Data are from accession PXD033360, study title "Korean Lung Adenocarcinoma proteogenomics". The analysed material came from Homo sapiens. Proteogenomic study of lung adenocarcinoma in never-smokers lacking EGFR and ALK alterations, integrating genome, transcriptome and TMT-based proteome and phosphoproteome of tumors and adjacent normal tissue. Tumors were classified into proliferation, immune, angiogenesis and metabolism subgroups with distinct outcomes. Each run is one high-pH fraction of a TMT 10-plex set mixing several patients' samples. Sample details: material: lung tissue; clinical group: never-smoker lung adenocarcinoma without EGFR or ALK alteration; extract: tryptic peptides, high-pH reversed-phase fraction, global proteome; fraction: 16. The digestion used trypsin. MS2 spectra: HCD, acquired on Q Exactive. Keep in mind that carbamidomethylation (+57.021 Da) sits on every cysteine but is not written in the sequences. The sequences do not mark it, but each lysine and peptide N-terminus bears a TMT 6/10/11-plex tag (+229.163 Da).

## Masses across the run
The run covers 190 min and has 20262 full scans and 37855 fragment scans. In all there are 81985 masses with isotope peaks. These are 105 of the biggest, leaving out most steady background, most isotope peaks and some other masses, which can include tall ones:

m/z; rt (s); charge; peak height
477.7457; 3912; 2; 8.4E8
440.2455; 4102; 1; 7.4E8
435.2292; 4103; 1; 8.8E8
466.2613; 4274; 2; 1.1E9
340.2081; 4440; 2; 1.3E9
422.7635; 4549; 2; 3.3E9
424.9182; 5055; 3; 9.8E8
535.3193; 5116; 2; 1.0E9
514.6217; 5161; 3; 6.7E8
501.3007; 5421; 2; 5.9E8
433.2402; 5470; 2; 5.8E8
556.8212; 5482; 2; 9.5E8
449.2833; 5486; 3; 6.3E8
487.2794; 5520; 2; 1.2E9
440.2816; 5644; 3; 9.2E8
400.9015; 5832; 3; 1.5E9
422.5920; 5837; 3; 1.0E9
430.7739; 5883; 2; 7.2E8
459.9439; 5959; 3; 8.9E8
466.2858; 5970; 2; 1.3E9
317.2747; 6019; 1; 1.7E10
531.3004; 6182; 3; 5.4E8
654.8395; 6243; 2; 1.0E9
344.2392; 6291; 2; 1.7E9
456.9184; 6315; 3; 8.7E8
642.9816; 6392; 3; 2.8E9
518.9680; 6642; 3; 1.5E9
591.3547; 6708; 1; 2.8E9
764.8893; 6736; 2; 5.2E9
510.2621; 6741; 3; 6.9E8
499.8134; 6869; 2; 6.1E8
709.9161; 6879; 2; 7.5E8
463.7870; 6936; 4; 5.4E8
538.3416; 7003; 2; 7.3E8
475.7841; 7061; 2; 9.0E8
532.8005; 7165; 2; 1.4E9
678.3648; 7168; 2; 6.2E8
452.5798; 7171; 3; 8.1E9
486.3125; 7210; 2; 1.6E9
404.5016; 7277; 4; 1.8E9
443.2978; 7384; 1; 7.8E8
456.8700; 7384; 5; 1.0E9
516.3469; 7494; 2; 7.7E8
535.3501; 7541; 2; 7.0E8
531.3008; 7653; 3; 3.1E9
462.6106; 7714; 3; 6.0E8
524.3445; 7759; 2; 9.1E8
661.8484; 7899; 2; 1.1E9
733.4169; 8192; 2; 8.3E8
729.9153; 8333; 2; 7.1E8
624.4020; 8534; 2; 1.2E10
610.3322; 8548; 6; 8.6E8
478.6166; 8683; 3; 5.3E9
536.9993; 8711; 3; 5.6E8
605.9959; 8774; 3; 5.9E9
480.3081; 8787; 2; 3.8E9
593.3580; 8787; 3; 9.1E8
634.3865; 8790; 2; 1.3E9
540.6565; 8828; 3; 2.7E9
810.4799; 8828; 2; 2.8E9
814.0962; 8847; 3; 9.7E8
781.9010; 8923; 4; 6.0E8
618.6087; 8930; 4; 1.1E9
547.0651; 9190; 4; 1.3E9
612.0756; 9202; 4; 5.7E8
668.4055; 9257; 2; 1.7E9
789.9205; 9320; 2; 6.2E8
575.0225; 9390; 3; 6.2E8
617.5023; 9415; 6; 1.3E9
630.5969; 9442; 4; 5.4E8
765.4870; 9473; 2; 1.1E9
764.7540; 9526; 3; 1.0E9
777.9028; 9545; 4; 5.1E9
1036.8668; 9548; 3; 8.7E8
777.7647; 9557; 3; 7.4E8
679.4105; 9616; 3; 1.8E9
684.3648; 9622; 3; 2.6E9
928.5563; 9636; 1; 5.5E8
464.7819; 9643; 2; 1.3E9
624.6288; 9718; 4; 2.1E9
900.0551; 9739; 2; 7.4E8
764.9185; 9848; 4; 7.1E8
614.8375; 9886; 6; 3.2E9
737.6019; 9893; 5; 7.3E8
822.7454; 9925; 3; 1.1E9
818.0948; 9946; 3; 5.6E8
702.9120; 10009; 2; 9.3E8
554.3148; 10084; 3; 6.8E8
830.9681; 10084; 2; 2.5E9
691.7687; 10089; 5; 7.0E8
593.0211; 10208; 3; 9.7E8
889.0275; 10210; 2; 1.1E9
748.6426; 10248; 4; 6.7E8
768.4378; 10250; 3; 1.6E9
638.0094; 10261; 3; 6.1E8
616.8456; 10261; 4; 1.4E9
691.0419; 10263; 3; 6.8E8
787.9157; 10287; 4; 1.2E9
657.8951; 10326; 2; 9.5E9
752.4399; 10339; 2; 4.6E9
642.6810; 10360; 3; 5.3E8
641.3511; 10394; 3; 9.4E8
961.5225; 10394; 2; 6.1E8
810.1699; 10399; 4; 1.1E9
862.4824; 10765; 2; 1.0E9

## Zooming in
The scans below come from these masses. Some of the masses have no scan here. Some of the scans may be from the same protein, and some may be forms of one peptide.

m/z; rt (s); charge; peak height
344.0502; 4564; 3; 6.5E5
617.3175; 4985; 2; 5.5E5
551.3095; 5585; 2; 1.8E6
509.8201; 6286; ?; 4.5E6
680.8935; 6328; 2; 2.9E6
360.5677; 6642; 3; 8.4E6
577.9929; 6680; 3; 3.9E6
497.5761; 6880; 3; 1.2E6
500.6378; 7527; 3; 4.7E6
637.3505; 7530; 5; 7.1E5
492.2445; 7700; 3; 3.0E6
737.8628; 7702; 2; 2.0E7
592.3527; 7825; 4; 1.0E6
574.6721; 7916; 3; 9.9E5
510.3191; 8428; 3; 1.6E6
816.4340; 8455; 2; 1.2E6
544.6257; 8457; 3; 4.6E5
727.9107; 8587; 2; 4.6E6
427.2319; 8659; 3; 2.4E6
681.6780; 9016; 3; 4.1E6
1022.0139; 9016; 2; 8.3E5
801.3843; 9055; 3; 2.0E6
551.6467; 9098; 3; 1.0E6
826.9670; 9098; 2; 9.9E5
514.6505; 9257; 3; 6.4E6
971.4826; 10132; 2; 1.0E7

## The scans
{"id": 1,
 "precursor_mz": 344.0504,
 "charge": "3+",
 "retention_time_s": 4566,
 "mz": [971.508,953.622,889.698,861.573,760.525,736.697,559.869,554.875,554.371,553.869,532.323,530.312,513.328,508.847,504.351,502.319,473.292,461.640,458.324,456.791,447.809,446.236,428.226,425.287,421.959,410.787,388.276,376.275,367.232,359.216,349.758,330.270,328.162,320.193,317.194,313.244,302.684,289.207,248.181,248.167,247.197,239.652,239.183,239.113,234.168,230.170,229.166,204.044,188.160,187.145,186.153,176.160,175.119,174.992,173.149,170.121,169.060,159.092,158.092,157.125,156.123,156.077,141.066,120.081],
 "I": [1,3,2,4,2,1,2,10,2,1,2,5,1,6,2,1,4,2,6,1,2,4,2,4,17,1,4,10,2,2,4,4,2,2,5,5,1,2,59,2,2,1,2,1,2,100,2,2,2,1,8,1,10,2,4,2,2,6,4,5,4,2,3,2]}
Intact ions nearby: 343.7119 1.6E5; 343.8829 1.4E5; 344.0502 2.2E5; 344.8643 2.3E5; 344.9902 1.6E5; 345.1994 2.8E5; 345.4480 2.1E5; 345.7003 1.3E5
Matches: unknown

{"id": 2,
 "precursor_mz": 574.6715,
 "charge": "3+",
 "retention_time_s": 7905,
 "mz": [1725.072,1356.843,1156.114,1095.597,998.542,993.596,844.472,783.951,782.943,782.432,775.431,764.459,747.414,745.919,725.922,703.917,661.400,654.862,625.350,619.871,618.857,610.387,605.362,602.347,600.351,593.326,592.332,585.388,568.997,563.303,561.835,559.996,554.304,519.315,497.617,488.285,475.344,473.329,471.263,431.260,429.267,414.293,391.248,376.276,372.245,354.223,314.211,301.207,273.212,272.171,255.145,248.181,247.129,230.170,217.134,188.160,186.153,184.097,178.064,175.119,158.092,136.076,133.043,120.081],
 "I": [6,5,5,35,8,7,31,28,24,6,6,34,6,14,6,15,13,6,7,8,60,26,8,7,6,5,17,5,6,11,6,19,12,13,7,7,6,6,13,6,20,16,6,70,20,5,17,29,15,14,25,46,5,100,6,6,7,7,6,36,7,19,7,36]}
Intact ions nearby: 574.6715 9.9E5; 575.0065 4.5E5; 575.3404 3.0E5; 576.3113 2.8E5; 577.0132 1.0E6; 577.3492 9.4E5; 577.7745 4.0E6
Matches:
* ALGRPGPPFNITPR (confidence 99%)
Protein: Dysferlin (DYSF, O75923)
Explained peaks: 120.081 imm. F | 158.092 y1-NH3 | 175.119 y1 | 230.170 cleaved tag | 255.145 y2-NH3 | 272.171 y2 | 273.212 a1 | 301.207 b1 | 314.211 b4++ | 354.223 b5-NH3++ | 391.248 b6++ | 414.293 b2 | 431.260 b7-NH3++ | 471.263 y8++ | 561.835 b9++ | 568.997 precursor-NH3+++ | 600.351 y5 | 610.387 b4-NH3 | 618.857 b10++ | 654.862 y12++ | 725.922 b12++ | 747.414 y6 | 764.459 b6-NH3 | 844.472 y7 | 998.542 y9 | 1095.597 y10

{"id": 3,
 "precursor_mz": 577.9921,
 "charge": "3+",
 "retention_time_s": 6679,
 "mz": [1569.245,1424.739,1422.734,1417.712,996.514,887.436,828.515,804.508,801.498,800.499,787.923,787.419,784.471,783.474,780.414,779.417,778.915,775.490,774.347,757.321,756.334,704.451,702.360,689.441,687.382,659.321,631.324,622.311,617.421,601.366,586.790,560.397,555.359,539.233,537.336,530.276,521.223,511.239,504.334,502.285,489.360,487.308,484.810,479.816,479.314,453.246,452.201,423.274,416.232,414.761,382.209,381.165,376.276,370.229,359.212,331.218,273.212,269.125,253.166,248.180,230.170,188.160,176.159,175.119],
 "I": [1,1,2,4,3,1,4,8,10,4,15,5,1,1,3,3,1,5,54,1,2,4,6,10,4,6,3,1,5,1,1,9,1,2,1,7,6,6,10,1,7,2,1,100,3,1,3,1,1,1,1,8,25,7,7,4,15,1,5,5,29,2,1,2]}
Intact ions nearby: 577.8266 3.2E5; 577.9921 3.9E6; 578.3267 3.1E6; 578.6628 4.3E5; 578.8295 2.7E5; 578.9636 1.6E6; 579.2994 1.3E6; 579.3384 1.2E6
Matches:
* EGNEDIREAIK (confidence 99%)
Protein: Syntaxin-18 (STX18, Q9P2W9)
Explained peaks: 230.170 cleaved tag | 331.218 a1 | 359.212 b1 | 376.276 y1 | 414.761 y5-NH3++ | 416.232 b2 | 423.274 y5++ | 479.816 y6++ | 489.360 y2 | 502.285 a3 | 530.276 b3 | 560.397 y3 | 586.790 b8++ | 622.311 b9++ | 631.324 a4 | 659.321 b4 | 687.382 y10++ | 689.441 y4 | 756.334 b5-H2O | 757.321 b5-NH3 | 774.347 b5 | 828.515 y5-NH3 | 887.436 b6

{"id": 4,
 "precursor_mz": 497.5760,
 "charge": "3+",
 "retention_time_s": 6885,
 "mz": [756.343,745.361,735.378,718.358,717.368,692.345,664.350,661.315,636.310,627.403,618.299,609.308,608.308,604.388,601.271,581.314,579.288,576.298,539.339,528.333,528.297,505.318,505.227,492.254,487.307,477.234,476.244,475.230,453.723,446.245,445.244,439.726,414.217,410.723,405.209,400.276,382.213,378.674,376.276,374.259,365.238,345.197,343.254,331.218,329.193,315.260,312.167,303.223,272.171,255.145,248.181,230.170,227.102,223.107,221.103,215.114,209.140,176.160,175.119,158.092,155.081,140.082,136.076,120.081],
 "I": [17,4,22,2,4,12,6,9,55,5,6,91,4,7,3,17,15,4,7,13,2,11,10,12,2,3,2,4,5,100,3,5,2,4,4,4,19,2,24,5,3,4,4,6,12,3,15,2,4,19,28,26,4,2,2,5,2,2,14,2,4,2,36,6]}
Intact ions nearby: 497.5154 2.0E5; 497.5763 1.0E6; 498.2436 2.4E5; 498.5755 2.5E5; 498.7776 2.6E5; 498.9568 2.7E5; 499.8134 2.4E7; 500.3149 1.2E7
Matches:
* TDYM(ox)VGSYGPR (confidence 99%)
Protein: Rho GDP-dissociation inhibitor 1 (ARHGDIA, P52565)
Explained peaks: 136.076 imm. Y | 155.081 int. GP | 158.092 y1-NH3 | 175.119 y1 | 230.170 cleaved tag | 255.145 y2-NH3 | 272.171 y2 | 303.223 a1 | 312.167 y3-NH3 | 329.193 y3 | 331.218 b1 | 446.245 b2 | 475.230 y4-NH3 | 476.244 precursor-CH4SO+++ | 492.254 y4 | 579.288 y5 | 581.314 a3 | 609.308 b3 | 618.299 y6-H2O | 636.310 y6 | 692.345 b4-CH4SO | 717.368 y7-H2O | 718.358 y7-NH3 | 735.378 y7 | 756.343 b4

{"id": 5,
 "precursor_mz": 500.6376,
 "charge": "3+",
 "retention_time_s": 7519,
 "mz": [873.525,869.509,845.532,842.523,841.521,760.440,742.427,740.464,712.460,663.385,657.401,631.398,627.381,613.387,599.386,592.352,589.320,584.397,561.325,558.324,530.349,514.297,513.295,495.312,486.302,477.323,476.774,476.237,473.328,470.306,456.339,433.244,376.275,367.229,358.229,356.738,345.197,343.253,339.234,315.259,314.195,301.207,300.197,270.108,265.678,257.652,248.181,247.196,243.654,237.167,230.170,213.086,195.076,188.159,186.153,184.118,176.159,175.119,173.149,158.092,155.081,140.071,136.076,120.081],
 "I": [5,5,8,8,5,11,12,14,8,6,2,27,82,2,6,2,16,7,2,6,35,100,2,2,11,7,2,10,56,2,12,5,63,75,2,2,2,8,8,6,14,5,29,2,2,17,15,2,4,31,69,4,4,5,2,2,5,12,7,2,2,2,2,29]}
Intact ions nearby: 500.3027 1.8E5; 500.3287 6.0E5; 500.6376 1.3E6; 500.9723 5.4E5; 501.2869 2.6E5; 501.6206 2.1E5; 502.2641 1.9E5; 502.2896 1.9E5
Matches:
* HFLIETGPK (confidence 99%)
Protein: Tensin-2 (TNS2, Q63HR2)
Explained peaks: 120.081 imm. F | 155.081 int. GP | 184.118 b1++ | 230.170 cleaved tag | 237.167 y2++ | 257.652 b2++ | 265.678 y3++ | 314.195 b3++ | 339.234 a1 | 367.229 b1 | 376.275 y1 | 473.328 y2 | 476.774 b6-H2O++ | 486.302 a2 | 514.297 b2 | 530.349 y3 | 599.386 a3 | 613.387 y4-H2O | 627.381 b3 | 631.398 y4 | 740.464 b4 | 742.427 y5-H2O | 760.440 y5 | 869.509 b5 | 873.525 y6

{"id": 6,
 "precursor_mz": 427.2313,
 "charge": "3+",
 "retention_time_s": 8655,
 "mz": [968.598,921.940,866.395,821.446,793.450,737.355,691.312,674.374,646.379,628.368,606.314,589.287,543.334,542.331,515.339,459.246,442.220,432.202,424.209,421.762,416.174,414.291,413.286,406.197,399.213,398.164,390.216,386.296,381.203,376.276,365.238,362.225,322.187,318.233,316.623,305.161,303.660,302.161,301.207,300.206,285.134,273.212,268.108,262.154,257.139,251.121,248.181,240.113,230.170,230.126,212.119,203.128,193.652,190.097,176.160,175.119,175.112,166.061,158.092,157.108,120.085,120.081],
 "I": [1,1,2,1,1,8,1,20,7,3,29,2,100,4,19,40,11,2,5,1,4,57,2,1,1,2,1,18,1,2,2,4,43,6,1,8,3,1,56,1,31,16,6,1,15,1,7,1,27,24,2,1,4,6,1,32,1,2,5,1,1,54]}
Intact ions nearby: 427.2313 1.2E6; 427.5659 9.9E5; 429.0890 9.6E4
Matches:
* AIEMFHFR (confidence 99%)
Protein: Acyl-coenzyme A thioesterase 11 (ACOT11, Q8WXI4)
Explained peaks: 120.081 imm. F | 157.108 y1-H2O | 158.092 y1-NH3 | 175.119 y1 | 230.126 y3++ | 230.170 cleaved tag | 257.139 int. FH-CO | 273.212 a1 | 285.134 int. FH | 301.207 b1 | 303.660 y4++ | 305.161 y2-NH3 | 322.187 y2 | 386.296 a2 | 414.291 b2 | 416.174 int. MFH | 432.202 int. FHF | 442.220 y3-NH3 | 459.246 y3 | 515.339 a3 | 543.334 b3 | 589.287 y4-NH3 | 606.314 y4 | 646.379 a4 | 674.374 b4 | 737.355 y5 | 793.450 a5 | 821.446 b5 | 866.395 y6

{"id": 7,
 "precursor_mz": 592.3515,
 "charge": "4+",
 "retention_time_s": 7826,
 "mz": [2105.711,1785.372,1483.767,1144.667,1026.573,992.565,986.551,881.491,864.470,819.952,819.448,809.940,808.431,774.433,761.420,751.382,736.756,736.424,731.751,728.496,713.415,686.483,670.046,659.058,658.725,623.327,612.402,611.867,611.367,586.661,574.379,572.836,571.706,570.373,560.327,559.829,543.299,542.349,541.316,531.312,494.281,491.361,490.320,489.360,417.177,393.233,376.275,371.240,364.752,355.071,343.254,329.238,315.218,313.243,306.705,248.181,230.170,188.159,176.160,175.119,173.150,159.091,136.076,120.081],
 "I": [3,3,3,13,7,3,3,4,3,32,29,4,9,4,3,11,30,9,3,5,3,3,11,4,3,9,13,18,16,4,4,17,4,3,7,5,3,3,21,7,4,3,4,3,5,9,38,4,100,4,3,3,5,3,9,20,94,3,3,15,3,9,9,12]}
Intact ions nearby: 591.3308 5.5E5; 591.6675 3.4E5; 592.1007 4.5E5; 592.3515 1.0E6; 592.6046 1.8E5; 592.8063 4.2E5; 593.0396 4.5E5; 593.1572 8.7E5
Matches:
* YTEQLKPFGDVPRK selected as M+1 (confidence 99%)
Protein: Glypican-4 (GPC4, O75487)
Explained peaks: 120.081 imm. F | 136.076 imm. Y | 230.170 cleaved tag | 306.705 y3-NH3++ | 315.218 y3++ | 364.752 y4++ | 376.275 y1 | 393.233 b1 | 417.177 int. PFGD | 494.281 b2 | 572.836 y8++ | 611.367 b6++ | 611.867 b6++ M+1 | 612.402 y3-NH3 | 623.327 b3 | 728.496 y4 | 751.382 b4 | 819.448 b10++ | 819.952 b10++ M+1 | 864.470 b5 | 986.551 b13-H2O++ | 1144.667 y8

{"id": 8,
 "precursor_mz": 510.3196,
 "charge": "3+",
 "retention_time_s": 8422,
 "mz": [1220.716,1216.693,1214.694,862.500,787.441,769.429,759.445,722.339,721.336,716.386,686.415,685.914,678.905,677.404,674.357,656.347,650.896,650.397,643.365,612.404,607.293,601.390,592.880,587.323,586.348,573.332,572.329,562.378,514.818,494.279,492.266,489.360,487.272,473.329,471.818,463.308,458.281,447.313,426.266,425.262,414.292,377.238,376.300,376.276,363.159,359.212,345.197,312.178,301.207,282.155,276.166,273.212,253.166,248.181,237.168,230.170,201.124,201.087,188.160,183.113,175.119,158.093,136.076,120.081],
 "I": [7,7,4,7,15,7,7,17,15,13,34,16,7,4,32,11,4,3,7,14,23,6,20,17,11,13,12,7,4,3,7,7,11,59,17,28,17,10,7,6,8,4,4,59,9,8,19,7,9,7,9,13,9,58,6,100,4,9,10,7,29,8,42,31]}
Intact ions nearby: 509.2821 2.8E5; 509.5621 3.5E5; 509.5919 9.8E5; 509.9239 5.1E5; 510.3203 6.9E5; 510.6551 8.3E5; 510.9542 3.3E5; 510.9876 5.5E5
Matches:
* DLESIIRPK (confidence 99%)
Protein: tRNA-queuosine alpha-mannosyltransferase (GTDC1, Q4AE62)
Explained peaks: 230.170 cleaved tag | 237.168 y2++ | 345.197 b1 | 376.276 y1 | 458.281 b2 | 463.308 y6-NH3++ | 471.818 y6++ | 473.329 y2 | 587.323 b3 | 592.880 y8++ | 612.404 y3-NH3 | 656.347 b4-H2O | 674.357 b4 | 759.445 a5 | 769.429 b5-H2O | 787.441 b5
Likely interfering peptide: FDDNYAFLHR (3+), giving 175.119 y1 | 312.178 y2 | 425.262 y3 | 492.266 b2 | 572.329 y4 | 607.293 b3 | 643.365 y5 | 721.336 b4

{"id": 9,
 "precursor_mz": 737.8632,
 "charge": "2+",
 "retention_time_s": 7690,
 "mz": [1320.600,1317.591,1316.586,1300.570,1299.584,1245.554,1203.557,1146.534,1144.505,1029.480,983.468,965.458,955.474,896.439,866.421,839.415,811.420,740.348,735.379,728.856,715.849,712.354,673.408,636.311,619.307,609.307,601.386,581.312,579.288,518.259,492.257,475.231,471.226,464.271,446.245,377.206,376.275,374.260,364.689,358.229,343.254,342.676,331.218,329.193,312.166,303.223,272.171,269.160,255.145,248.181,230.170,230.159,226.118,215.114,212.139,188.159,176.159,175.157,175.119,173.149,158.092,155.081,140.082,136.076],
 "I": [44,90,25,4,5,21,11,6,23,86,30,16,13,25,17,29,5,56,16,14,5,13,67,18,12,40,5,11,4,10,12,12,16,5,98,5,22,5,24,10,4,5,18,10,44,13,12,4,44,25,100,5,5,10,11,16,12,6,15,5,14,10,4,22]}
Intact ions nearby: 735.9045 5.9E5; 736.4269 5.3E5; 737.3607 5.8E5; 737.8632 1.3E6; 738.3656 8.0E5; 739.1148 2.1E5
Relative to scan 4, this peptide measures about 15.99 Da lighter. Shared peaks include that scan's b3, y1, y2, y3, y4, y5, y6 and y7. Moved by the same mass: that scan's b4 to 740.348.
Matches:
* TDYMVGSYGPR (confidence 99%)
Protein: Rho GDP-dissociation inhibitor 1 (ARHGDIA, P52565)
Explained peaks: 136.076 imm. Y | 155.081 int. GP | 158.092 y1-NH3 | 175.119 y1 | 230.170 cleaved tag | 255.145 y2-NH3 | 272.171 y2 | 303.223 a1 | 312.166 y3-NH3 | 329.193 y3 | 331.218 b1 | 446.245 b2 | 475.231 y4-NH3 | 492.257 y4 | 579.288 y5 | 581.312 a3 | 609.307 b3 | 636.311 y6 | 712.354 a4 | 728.856 precursor-H2O++ | 735.379 y7 | 740.348 b4 | 811.420 a5 | 839.415 b5 | 866.421 y8 | 896.439 b6 | 955.474 a7 | 965.458 b7-H2O | 983.468 b7 | 1029.480 y9 | 1144.505 y10 | 1146.534 b8 | 1203.557 b9

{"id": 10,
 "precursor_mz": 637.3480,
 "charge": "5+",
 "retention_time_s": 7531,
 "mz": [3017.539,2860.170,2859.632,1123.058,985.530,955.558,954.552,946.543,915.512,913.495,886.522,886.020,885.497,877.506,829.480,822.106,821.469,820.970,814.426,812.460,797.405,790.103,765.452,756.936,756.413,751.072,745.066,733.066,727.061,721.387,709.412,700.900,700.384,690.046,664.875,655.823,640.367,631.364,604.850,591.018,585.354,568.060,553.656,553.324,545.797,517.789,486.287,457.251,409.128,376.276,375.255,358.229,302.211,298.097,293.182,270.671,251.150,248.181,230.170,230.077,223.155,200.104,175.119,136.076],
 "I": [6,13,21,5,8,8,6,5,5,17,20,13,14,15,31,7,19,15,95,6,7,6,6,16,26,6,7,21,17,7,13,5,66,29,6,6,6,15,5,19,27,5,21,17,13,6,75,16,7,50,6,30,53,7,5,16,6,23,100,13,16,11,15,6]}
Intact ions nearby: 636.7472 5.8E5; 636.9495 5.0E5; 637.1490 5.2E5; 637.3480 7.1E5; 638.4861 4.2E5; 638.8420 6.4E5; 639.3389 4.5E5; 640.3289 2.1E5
Matches:
* QQVDNVAQCHIQLAQSLREEARK selected as M+3 (confidence 95%)
Protein: Proline-serine-threonine phosphatase-interacting protein 2 (PSTPIP2, Q9H939)
Explained peaks: 200.104 int. AQ | 223.155 int. HI-CO | 230.077 int. DN | 230.170 cleaved tag | 251.150 int. HI | 298.097 int. CH | 302.211 y3++ | 358.229 b1 | 376.276 y1 | 486.287 b2 | 553.324 y12+++ | 553.656 y12+++ M+1 | 585.354 b3 | 591.018 y13+++ | 664.875 y9-NH3++ | 690.046 y15+++ | 700.384 b4 | 756.413 y17+++ | 756.936 y11-NH3++ | 765.452 y11++ | 797.405 b5-NH3 | 814.426 b5 | 820.970 y12-NH3++ | 821.469 y12-NH3++ M+1 | 829.480 y12++ | 877.506 y13-NH3++ | 885.497 a6 | 886.020 y13++ | 886.522 y13++ M+1 | 913.495 b6 | 954.552 y14++

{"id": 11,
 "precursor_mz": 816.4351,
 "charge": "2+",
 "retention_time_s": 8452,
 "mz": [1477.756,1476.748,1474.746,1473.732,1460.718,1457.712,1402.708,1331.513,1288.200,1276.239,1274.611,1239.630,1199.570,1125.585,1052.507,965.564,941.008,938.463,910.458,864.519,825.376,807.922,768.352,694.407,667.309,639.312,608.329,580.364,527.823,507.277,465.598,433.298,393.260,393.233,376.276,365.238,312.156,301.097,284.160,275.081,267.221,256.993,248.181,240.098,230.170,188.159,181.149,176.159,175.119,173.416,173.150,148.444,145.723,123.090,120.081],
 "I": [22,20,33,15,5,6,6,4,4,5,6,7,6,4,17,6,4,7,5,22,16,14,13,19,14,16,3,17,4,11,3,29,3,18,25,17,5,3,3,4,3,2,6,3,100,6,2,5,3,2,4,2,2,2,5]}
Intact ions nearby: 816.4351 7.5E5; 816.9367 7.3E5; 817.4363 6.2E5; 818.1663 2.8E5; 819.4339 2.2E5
Matches:
* YNCTGLNFGK (confidence 99%)
Protein: Thioredoxin-related transmembrane protein 2 (TMX2, Q9Y320)
Explained peaks: 120.081 imm. F | 230.170 cleaved tag | 275.081 int. NC | 365.238 a1 | 376.276 y1 | 393.233 b1 | 433.298 y2 | 507.277 b2 | 580.364 y3 | 639.312 a3 | 667.309 b3 | 694.407 y4 | 768.352 b4 | 807.922 precursor-NH3++ | 825.376 b5 | 864.519 y6 | 938.463 b6 | 965.564 y7 | 1052.507 b7 | 1125.585 y8 | 1199.570 b8 | 1239.630 y9

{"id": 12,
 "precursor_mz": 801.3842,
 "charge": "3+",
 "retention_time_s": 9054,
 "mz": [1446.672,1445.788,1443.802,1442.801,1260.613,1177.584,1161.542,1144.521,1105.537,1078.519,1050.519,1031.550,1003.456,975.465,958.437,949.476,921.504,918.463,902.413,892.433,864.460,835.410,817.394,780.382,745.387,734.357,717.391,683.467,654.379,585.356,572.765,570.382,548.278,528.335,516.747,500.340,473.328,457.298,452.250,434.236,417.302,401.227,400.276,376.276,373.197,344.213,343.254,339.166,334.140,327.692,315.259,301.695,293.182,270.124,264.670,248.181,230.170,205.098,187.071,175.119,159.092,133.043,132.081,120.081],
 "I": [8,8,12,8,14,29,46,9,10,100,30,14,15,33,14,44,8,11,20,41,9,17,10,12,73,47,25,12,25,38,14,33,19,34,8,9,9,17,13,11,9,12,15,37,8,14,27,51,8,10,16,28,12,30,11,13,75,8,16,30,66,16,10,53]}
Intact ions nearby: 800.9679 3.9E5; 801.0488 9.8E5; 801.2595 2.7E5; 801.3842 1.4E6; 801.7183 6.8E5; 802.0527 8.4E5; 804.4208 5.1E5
Matches:
* LGQGCFGEVWM(ox)GTWNGTTR (confidence 90%)
Protein: Proto-oncogene tyrosine-protein kinase Src (SRC, P12931)
Explained peaks: 120.081 imm. F | 133.043 imm. C(cam) | 159.092 imm. W | 175.119 y1 | 187.071 int. GE | 205.098 int. FG | 230.170 cleaved tag | 315.259 a1 | 334.140 int. FGE | 343.254 b1 | 400.276 b2 | 434.236 y4 | 500.340 a3 | 528.335 b3 | 548.278 y5 | 585.356 b4 | 717.391 a5 | 734.357 y6 | 745.387 b5 | 817.394 y7-H2O | 835.410 y7 | 892.433 y8 | 949.476 b7 | 975.465 y9-CH4SO | 1050.519 a8 | 1078.519 b8 | 1161.542 y10-CH4SO | 1177.584 b9 | 1260.613 y11-CH4SO | 1446.672 y13-CH4SO

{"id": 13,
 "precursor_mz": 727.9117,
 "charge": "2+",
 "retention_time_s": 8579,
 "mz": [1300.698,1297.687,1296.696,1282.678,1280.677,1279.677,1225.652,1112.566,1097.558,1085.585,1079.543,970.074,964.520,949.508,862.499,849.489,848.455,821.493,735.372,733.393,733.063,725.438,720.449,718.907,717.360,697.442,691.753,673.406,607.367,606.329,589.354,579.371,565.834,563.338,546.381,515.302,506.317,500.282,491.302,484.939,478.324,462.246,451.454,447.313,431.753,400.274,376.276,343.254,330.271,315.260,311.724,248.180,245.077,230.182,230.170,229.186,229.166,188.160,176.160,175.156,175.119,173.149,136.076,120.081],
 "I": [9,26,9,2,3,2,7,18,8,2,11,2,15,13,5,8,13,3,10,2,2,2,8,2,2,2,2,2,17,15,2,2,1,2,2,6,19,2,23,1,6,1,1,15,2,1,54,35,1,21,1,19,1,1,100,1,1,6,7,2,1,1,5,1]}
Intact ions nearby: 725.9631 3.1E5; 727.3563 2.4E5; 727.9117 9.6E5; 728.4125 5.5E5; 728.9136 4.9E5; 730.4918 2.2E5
Matches:
* LYTLEDDK (confidence 99%)
Protein: Acyl-coenzyme A thioesterase 11 (ACOT11, Q8WXI4)
Explained peaks: 136.076 imm. Y | 230.170 cleaved tag | 245.077 int. ED | 315.260 a1 | 343.254 b1 | 376.276 y1 | 478.324 a2 | 491.302 y2 | 506.317 b2 | 579.371 a3 | 589.354 b3-H2O | 606.329 y3 | 607.367 b3 | 717.360 y4-H2O | 718.907 precursor-H2O++ | 720.449 b4 | 735.372 y4 | 821.493 a5 | 848.455 y5 | 849.489 b5 | 949.508 y6 | 964.520 b6 | 1079.543 b7 | 1112.566 y7

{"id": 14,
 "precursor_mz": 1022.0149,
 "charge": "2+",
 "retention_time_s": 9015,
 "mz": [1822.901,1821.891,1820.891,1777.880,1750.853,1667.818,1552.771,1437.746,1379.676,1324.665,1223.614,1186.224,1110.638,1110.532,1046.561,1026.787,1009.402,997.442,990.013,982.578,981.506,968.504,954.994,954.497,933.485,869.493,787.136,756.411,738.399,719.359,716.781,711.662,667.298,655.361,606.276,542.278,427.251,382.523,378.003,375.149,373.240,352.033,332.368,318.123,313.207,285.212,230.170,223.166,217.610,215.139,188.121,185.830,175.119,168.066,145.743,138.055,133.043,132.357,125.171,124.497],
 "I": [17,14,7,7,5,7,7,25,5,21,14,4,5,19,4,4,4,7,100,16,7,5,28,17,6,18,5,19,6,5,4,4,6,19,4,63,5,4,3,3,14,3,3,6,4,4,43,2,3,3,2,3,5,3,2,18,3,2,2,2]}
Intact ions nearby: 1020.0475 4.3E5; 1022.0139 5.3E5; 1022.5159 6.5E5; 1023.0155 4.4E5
Matches:
* M(ox)NDLTIIQTTQGFCR (confidence 99%)
Protein: Phosphopentomutase (PGM2, Q96G03)
Explained peaks: 133.043 imm. C(cam) | 175.119 y1 | 230.170 cleaved tag | 318.123 y2-NH3 | 427.251 b2-CH4SO | 542.278 b3-CH4SO | 606.276 b3 | 655.361 b4-CH4SO | 667.298 y5 | 719.359 b4 | 756.411 b5-CH4SO | 869.493 b6-CH4SO | 933.485 b6 | 982.578 b7-CH4SO | 990.013 precursor-CH4SO++ | 997.442 y8 | 1046.561 b7 | 1110.532 y9 | 1110.638 b8-CH4SO | 1223.614 y10 | 1324.665 y11 | 1437.746 y12 | 1552.771 y13

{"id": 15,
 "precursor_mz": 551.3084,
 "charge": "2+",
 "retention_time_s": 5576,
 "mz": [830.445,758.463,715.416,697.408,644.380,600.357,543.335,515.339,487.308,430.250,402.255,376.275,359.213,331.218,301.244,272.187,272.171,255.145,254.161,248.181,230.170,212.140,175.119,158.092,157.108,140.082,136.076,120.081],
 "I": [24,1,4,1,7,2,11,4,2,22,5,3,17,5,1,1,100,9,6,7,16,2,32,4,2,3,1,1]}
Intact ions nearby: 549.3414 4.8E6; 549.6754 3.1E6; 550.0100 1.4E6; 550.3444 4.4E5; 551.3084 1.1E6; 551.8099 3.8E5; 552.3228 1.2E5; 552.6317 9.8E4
Matches:
* EAITADPR (confidence 99%)
Protein: RasGAP-activating-like protein 1 (RASAL1, O95294)
Explained peaks: 157.108 y1-H2O | 158.092 y1-NH3 | 175.119 y1 | 230.170 cleaved tag | 254.161 y2-H2O | 255.145 y2-NH3 | 272.171 y2 | 331.218 a1 | 359.213 b1 | 402.255 a2 | 430.250 b2 | 515.339 a3 | 543.335 b3 | 644.380 b4 | 697.408 b5-H2O | 715.416 b5 | 830.445 b6

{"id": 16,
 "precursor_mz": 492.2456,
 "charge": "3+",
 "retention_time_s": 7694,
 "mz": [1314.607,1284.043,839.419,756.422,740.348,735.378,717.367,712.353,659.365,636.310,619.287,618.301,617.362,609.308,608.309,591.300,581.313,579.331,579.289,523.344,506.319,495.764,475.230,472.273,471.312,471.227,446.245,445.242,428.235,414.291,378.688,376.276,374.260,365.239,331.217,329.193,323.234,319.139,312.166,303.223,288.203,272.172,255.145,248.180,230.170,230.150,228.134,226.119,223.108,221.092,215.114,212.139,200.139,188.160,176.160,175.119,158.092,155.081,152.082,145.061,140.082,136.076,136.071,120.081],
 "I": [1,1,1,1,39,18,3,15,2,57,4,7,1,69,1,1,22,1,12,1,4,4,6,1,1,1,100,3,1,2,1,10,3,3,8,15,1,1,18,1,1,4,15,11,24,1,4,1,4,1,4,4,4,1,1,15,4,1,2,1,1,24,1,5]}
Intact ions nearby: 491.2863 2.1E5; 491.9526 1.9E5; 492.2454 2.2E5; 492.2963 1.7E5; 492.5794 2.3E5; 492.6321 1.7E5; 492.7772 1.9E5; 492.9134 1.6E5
Same neutral mass as scan 9, in a different charge state and at about the same time. Recurring here: that scan's b4, b5, y1, y2, y3, y5, y6 and y7.
Matches:
* TDYMVGSYGPR (confidence 99%)
Protein: Rho GDP-dissociation inhibitor 1 (ARHGDIA, P52565)
Explained peaks: 136.076 imm. Y | 145.061 int. GS | 155.081 int. GP | 158.092 y1-NH3 | 175.119 y1 | 221.092 int. YG | 230.170 cleaved tag | 255.145 y2-NH3 | 272.172 y2 | 303.223 a1 | 312.166 y3-NH3 | 329.193 y3 | 331.217 b1 | 428.235 b2-H2O | 446.245 b2 | 475.230 y4-NH3 | 579.289 y5 | 581.313 a3 | 591.300 b3-H2O | 609.308 b3 | 618.301 y6-H2O | 619.287 y6-NH3 | 636.310 y6 | 712.353 a4 | 717.367 y7-H2O | 735.378 y7 | 740.348 b4 | 839.419 b5

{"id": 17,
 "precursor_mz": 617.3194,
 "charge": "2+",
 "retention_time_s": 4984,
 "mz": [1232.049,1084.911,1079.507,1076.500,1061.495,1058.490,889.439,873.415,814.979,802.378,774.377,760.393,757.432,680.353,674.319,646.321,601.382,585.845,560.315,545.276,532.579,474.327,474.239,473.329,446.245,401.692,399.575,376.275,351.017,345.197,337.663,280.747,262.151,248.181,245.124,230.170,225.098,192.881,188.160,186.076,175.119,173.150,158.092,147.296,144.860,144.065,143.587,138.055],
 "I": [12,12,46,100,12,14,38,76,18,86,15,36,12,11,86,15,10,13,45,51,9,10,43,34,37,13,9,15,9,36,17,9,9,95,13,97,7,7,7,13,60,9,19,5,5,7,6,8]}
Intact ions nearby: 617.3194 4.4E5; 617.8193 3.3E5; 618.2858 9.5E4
Matches:
* DEAEQAVSR (confidence 99%)
Protein: Proline-serine-threonine phosphatase-interacting protein 2 (PSTPIP2, Q9H939)
Explained peaks: 158.092 y1-NH3 | 175.119 y1 | 230.170 cleaved tag | 245.124 y2-NH3 | 262.151 y2 | 345.197 b1 | 446.245 a2 | 474.239 b2 | 545.276 b3 | 560.315 y5 | 646.321 a4 | 674.319 b4 | 760.393 y7 | 774.377 a5 | 802.378 b5 | 873.415 b6 | 889.439 y8

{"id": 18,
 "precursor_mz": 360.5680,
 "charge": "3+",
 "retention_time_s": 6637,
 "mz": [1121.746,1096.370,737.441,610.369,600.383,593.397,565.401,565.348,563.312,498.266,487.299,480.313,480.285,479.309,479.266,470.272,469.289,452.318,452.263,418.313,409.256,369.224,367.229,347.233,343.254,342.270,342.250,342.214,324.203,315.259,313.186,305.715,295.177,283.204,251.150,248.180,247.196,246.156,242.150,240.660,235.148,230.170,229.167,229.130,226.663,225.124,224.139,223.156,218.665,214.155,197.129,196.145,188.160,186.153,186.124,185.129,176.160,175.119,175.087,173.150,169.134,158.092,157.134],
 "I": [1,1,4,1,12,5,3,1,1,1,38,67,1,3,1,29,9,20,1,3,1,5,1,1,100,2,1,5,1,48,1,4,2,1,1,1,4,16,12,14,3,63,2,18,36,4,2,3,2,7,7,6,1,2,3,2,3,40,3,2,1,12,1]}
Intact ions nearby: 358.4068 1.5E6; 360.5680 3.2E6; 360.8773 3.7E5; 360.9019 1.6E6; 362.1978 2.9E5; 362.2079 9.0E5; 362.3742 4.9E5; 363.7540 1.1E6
Matches:
* IHLQIAR (confidence 95%)
Protein: DNA-directed RNA polymerase II subunit GRINL1A, isoforms 4/5 (POLR2M, Q6EEV4)
Explained peaks: 157.134 int. IA-CO | 158.092 y1-NH3 | 175.119 y1 | 185.129 int. IA | 214.155 int. LQ-CO | 223.156 int. HL-CO | 229.130 y2-NH3 | 230.170 cleaved tag | 240.660 b2++ | 242.150 int. LQ | 246.156 y2 | 251.150 int. HL | 313.186 int. QIA | 315.259 a1 | 342.214 y3-NH3 | 343.254 b1 | 369.224 y6++ | 409.256 b5-NH3++ | 452.318 a2 | 469.289 y4-H2O | 470.272 y4-NH3 | 480.313 b2 | 487.299 y4 | 565.401 a3 | 593.397 b3 | 600.383 y5 | 737.441 y6

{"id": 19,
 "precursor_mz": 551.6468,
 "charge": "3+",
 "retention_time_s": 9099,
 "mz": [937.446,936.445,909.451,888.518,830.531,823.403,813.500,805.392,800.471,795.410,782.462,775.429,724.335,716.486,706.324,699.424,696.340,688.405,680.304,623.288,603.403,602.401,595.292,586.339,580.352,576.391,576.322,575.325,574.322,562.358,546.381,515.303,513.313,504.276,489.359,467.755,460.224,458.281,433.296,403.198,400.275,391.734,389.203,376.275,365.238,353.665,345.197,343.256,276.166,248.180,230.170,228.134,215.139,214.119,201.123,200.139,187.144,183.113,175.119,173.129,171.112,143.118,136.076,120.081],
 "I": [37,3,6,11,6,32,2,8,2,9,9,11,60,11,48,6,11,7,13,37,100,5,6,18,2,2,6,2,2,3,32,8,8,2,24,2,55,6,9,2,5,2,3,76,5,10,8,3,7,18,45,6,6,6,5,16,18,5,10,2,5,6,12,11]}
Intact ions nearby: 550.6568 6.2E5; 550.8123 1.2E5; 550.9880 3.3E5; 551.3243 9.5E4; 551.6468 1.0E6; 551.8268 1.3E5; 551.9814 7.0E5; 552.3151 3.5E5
Matches:
* DDYTVNLGGLK (confidence 99%)
Protein: Glutamine--fructose-6-phosphate aminotransferase [isomerizing] 1 (GFPT1, Q06210)
Explained peaks: 136.076 imm. Y | 143.118 int. LG-CO | 171.112 int. LG | 173.129 int. TV-CO | 183.113 int. TV-H2O | 200.139 int. NL-CO | 201.123 int. TV | 214.119 int. VN | 228.134 int. NL | 230.170 cleaved tag | 345.197 b1 | 376.275 y1 | 460.224 b2 | 489.359 y2 | 546.381 y3 | 595.292 a3 | 603.403 y4 | 623.288 b3 | 696.340 a4 | 706.324 b4-H2O | 716.486 y5 | 724.335 b4 | 795.410 a5 | 805.392 b5-H2O | 813.500 y6-NH3 | 823.403 b5 | 830.531 y6 | 909.451 a6 | 937.446 b6

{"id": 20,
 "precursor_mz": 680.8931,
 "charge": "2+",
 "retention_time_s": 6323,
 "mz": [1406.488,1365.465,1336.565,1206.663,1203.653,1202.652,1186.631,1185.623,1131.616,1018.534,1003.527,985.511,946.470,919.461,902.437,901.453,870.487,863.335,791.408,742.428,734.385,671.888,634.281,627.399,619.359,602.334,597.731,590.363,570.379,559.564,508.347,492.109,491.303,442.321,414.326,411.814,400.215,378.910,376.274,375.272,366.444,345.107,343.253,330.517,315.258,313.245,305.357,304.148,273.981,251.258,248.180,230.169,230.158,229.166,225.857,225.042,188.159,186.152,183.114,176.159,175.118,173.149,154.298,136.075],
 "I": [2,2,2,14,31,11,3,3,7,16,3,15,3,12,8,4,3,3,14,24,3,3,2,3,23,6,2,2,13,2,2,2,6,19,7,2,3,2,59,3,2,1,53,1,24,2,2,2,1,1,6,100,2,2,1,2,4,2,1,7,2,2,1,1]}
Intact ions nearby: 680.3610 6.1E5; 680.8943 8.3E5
Matches:
* LVQGDQDK (confidence 99%)
Protein: Calcium-binding and coiled-coil domain-containing protein 2 (CALCOCO2, Q13137)
Explained peaks: 230.169 cleaved tag | 315.258 a1 | 343.253 b1 | 376.274 y1 | 414.326 a2 | 442.321 b2 | 491.303 y2 | 570.379 b3 | 602.334 y3-NH3 | 619.359 y3 | 627.399 b4 | 671.888 precursor-H2O++ | 734.385 y4 | 742.428 b5 | 791.408 y5 | 870.487 b6 | 901.453 y6-H2O | 902.437 y6-NH3 | 919.461 y6 | 985.511 b7 | 1018.534 y7

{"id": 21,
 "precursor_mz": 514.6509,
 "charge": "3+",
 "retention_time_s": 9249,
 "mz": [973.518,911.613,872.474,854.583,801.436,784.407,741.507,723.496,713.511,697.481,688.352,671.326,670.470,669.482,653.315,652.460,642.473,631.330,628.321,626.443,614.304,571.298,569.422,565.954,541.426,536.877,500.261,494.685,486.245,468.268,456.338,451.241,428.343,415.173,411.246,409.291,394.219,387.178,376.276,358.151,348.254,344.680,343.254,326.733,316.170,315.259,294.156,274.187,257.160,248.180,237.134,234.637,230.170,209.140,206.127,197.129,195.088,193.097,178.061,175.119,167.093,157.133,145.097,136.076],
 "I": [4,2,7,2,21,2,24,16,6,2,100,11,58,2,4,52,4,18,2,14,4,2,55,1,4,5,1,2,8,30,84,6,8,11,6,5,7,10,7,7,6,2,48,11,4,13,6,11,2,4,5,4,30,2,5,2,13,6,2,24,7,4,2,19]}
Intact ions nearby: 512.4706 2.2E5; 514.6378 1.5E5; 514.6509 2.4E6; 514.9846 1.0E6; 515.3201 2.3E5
Matches:
* LLLTAIGYGHVR (confidence 99%)
Protein: Ubiquitin carboxyl-terminal hydrolase 9X (USP9X, Q93008) (or a close relative)
Explained peaks: 136.076 imm. Y | 167.093 int. GH-CO | 175.119 y1 | 195.088 int. GH | 206.127 y3++ | 209.140 int. HV-CO | 230.170 cleaved tag | 234.637 y4++ | 237.134 int. HV | 257.160 y2-NH3 | 274.187 y2 | 294.156 int. GHV | 315.259 a1 | 316.170 y5++ | 343.254 b1 | 344.680 y6++ | 358.151 int. YGH | 394.219 y3-NH3 | 411.246 y3 | 415.173 int. GYGH | 428.343 a2 | 451.241 y4-NH3 | 456.338 b2 | 468.268 y4 | 541.426 a3 | 569.422 b3 | 614.304 y5-NH3 | 631.330 y5 | 642.473 a4 | 652.460 b4-H2O | 670.470 b4 | 671.326 y6-NH3 | 688.352 y6 | 713.511 a5 | 723.496 b5-H2O | 741.507 b5 | 784.407 y7-NH3 | 801.436 y7 | 854.583 b6 | 872.474 y8 | 911.613 b7 | 973.518 y9

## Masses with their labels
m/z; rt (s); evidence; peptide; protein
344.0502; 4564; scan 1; unassigned; -
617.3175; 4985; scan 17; DEAEQAVSR; PSTPIP2
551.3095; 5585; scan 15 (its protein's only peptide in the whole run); EAITADPR; RASAL1 (rests on one peptide)
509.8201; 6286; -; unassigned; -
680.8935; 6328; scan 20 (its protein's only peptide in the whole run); LVQGDQDK; CALCOCO2 (rests on one peptide)
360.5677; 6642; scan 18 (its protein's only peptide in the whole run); IHLQIAR; POLR2M (rests on one peptide)
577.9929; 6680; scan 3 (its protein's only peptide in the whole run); EGNEDIREAIK; STX18 (rests on one peptide)
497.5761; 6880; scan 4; TDYM(ox)VGSYGPR; ARHGDIA
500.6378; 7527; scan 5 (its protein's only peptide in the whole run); HFLIETGPK; TNS2 (rests on one peptide)
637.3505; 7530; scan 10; QQVDNVAQCHIQLAQSLREEARK selected as M+3; PSTPIP2
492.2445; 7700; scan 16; TDYMVGSYGPR; ARHGDIA
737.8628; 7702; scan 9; TDYMVGSYGPR; ARHGDIA
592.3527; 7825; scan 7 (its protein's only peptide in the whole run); YTEQLKPFGDVPRK selected as M+1; GPC4 (rests on one peptide)
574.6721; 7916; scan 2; ALGRPGPPFNITPR; DYSF
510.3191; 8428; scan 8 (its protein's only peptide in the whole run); DLESIIRPK; GTDC1 (rests on one peptide)
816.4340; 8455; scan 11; YNCTGLNFGK; TMX2
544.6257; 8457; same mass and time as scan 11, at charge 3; YNCTGLNFGK; TMX2
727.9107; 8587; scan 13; LYTLEDDK; ACOT11
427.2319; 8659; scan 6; AIEMFHFR; ACOT11
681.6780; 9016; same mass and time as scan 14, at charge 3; M(ox)NDLTIIQTTQGFCR; PGM2
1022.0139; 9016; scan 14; M(ox)NDLTIIQTTQGFCR; PGM2
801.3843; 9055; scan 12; LGQGCFGEVWM(ox)GTWNGTTR; SRC
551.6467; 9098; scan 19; DDYTVNLGGLK; GFPT1
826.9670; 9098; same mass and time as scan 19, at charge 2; DDYTVNLGGLK; GFPT1
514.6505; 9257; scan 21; LLLTAIGYGHVR; USP9X (or a close relative)
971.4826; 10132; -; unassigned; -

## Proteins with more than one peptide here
- Scans 6 and 13: 2 peptides of Acyl-coenzyme A thioesterase 11 (ACOT11, Q8WXI4). These scans cover residues 266-273 and 415-422 of its 607 residues.
- Scans 10 and 17: 2 peptides of Proline-serine-threonine phosphatase-interacting protein 2 (PSTPIP2, Q9H939). These scans cover residues 82-104 and 152-160 of its 334 residues.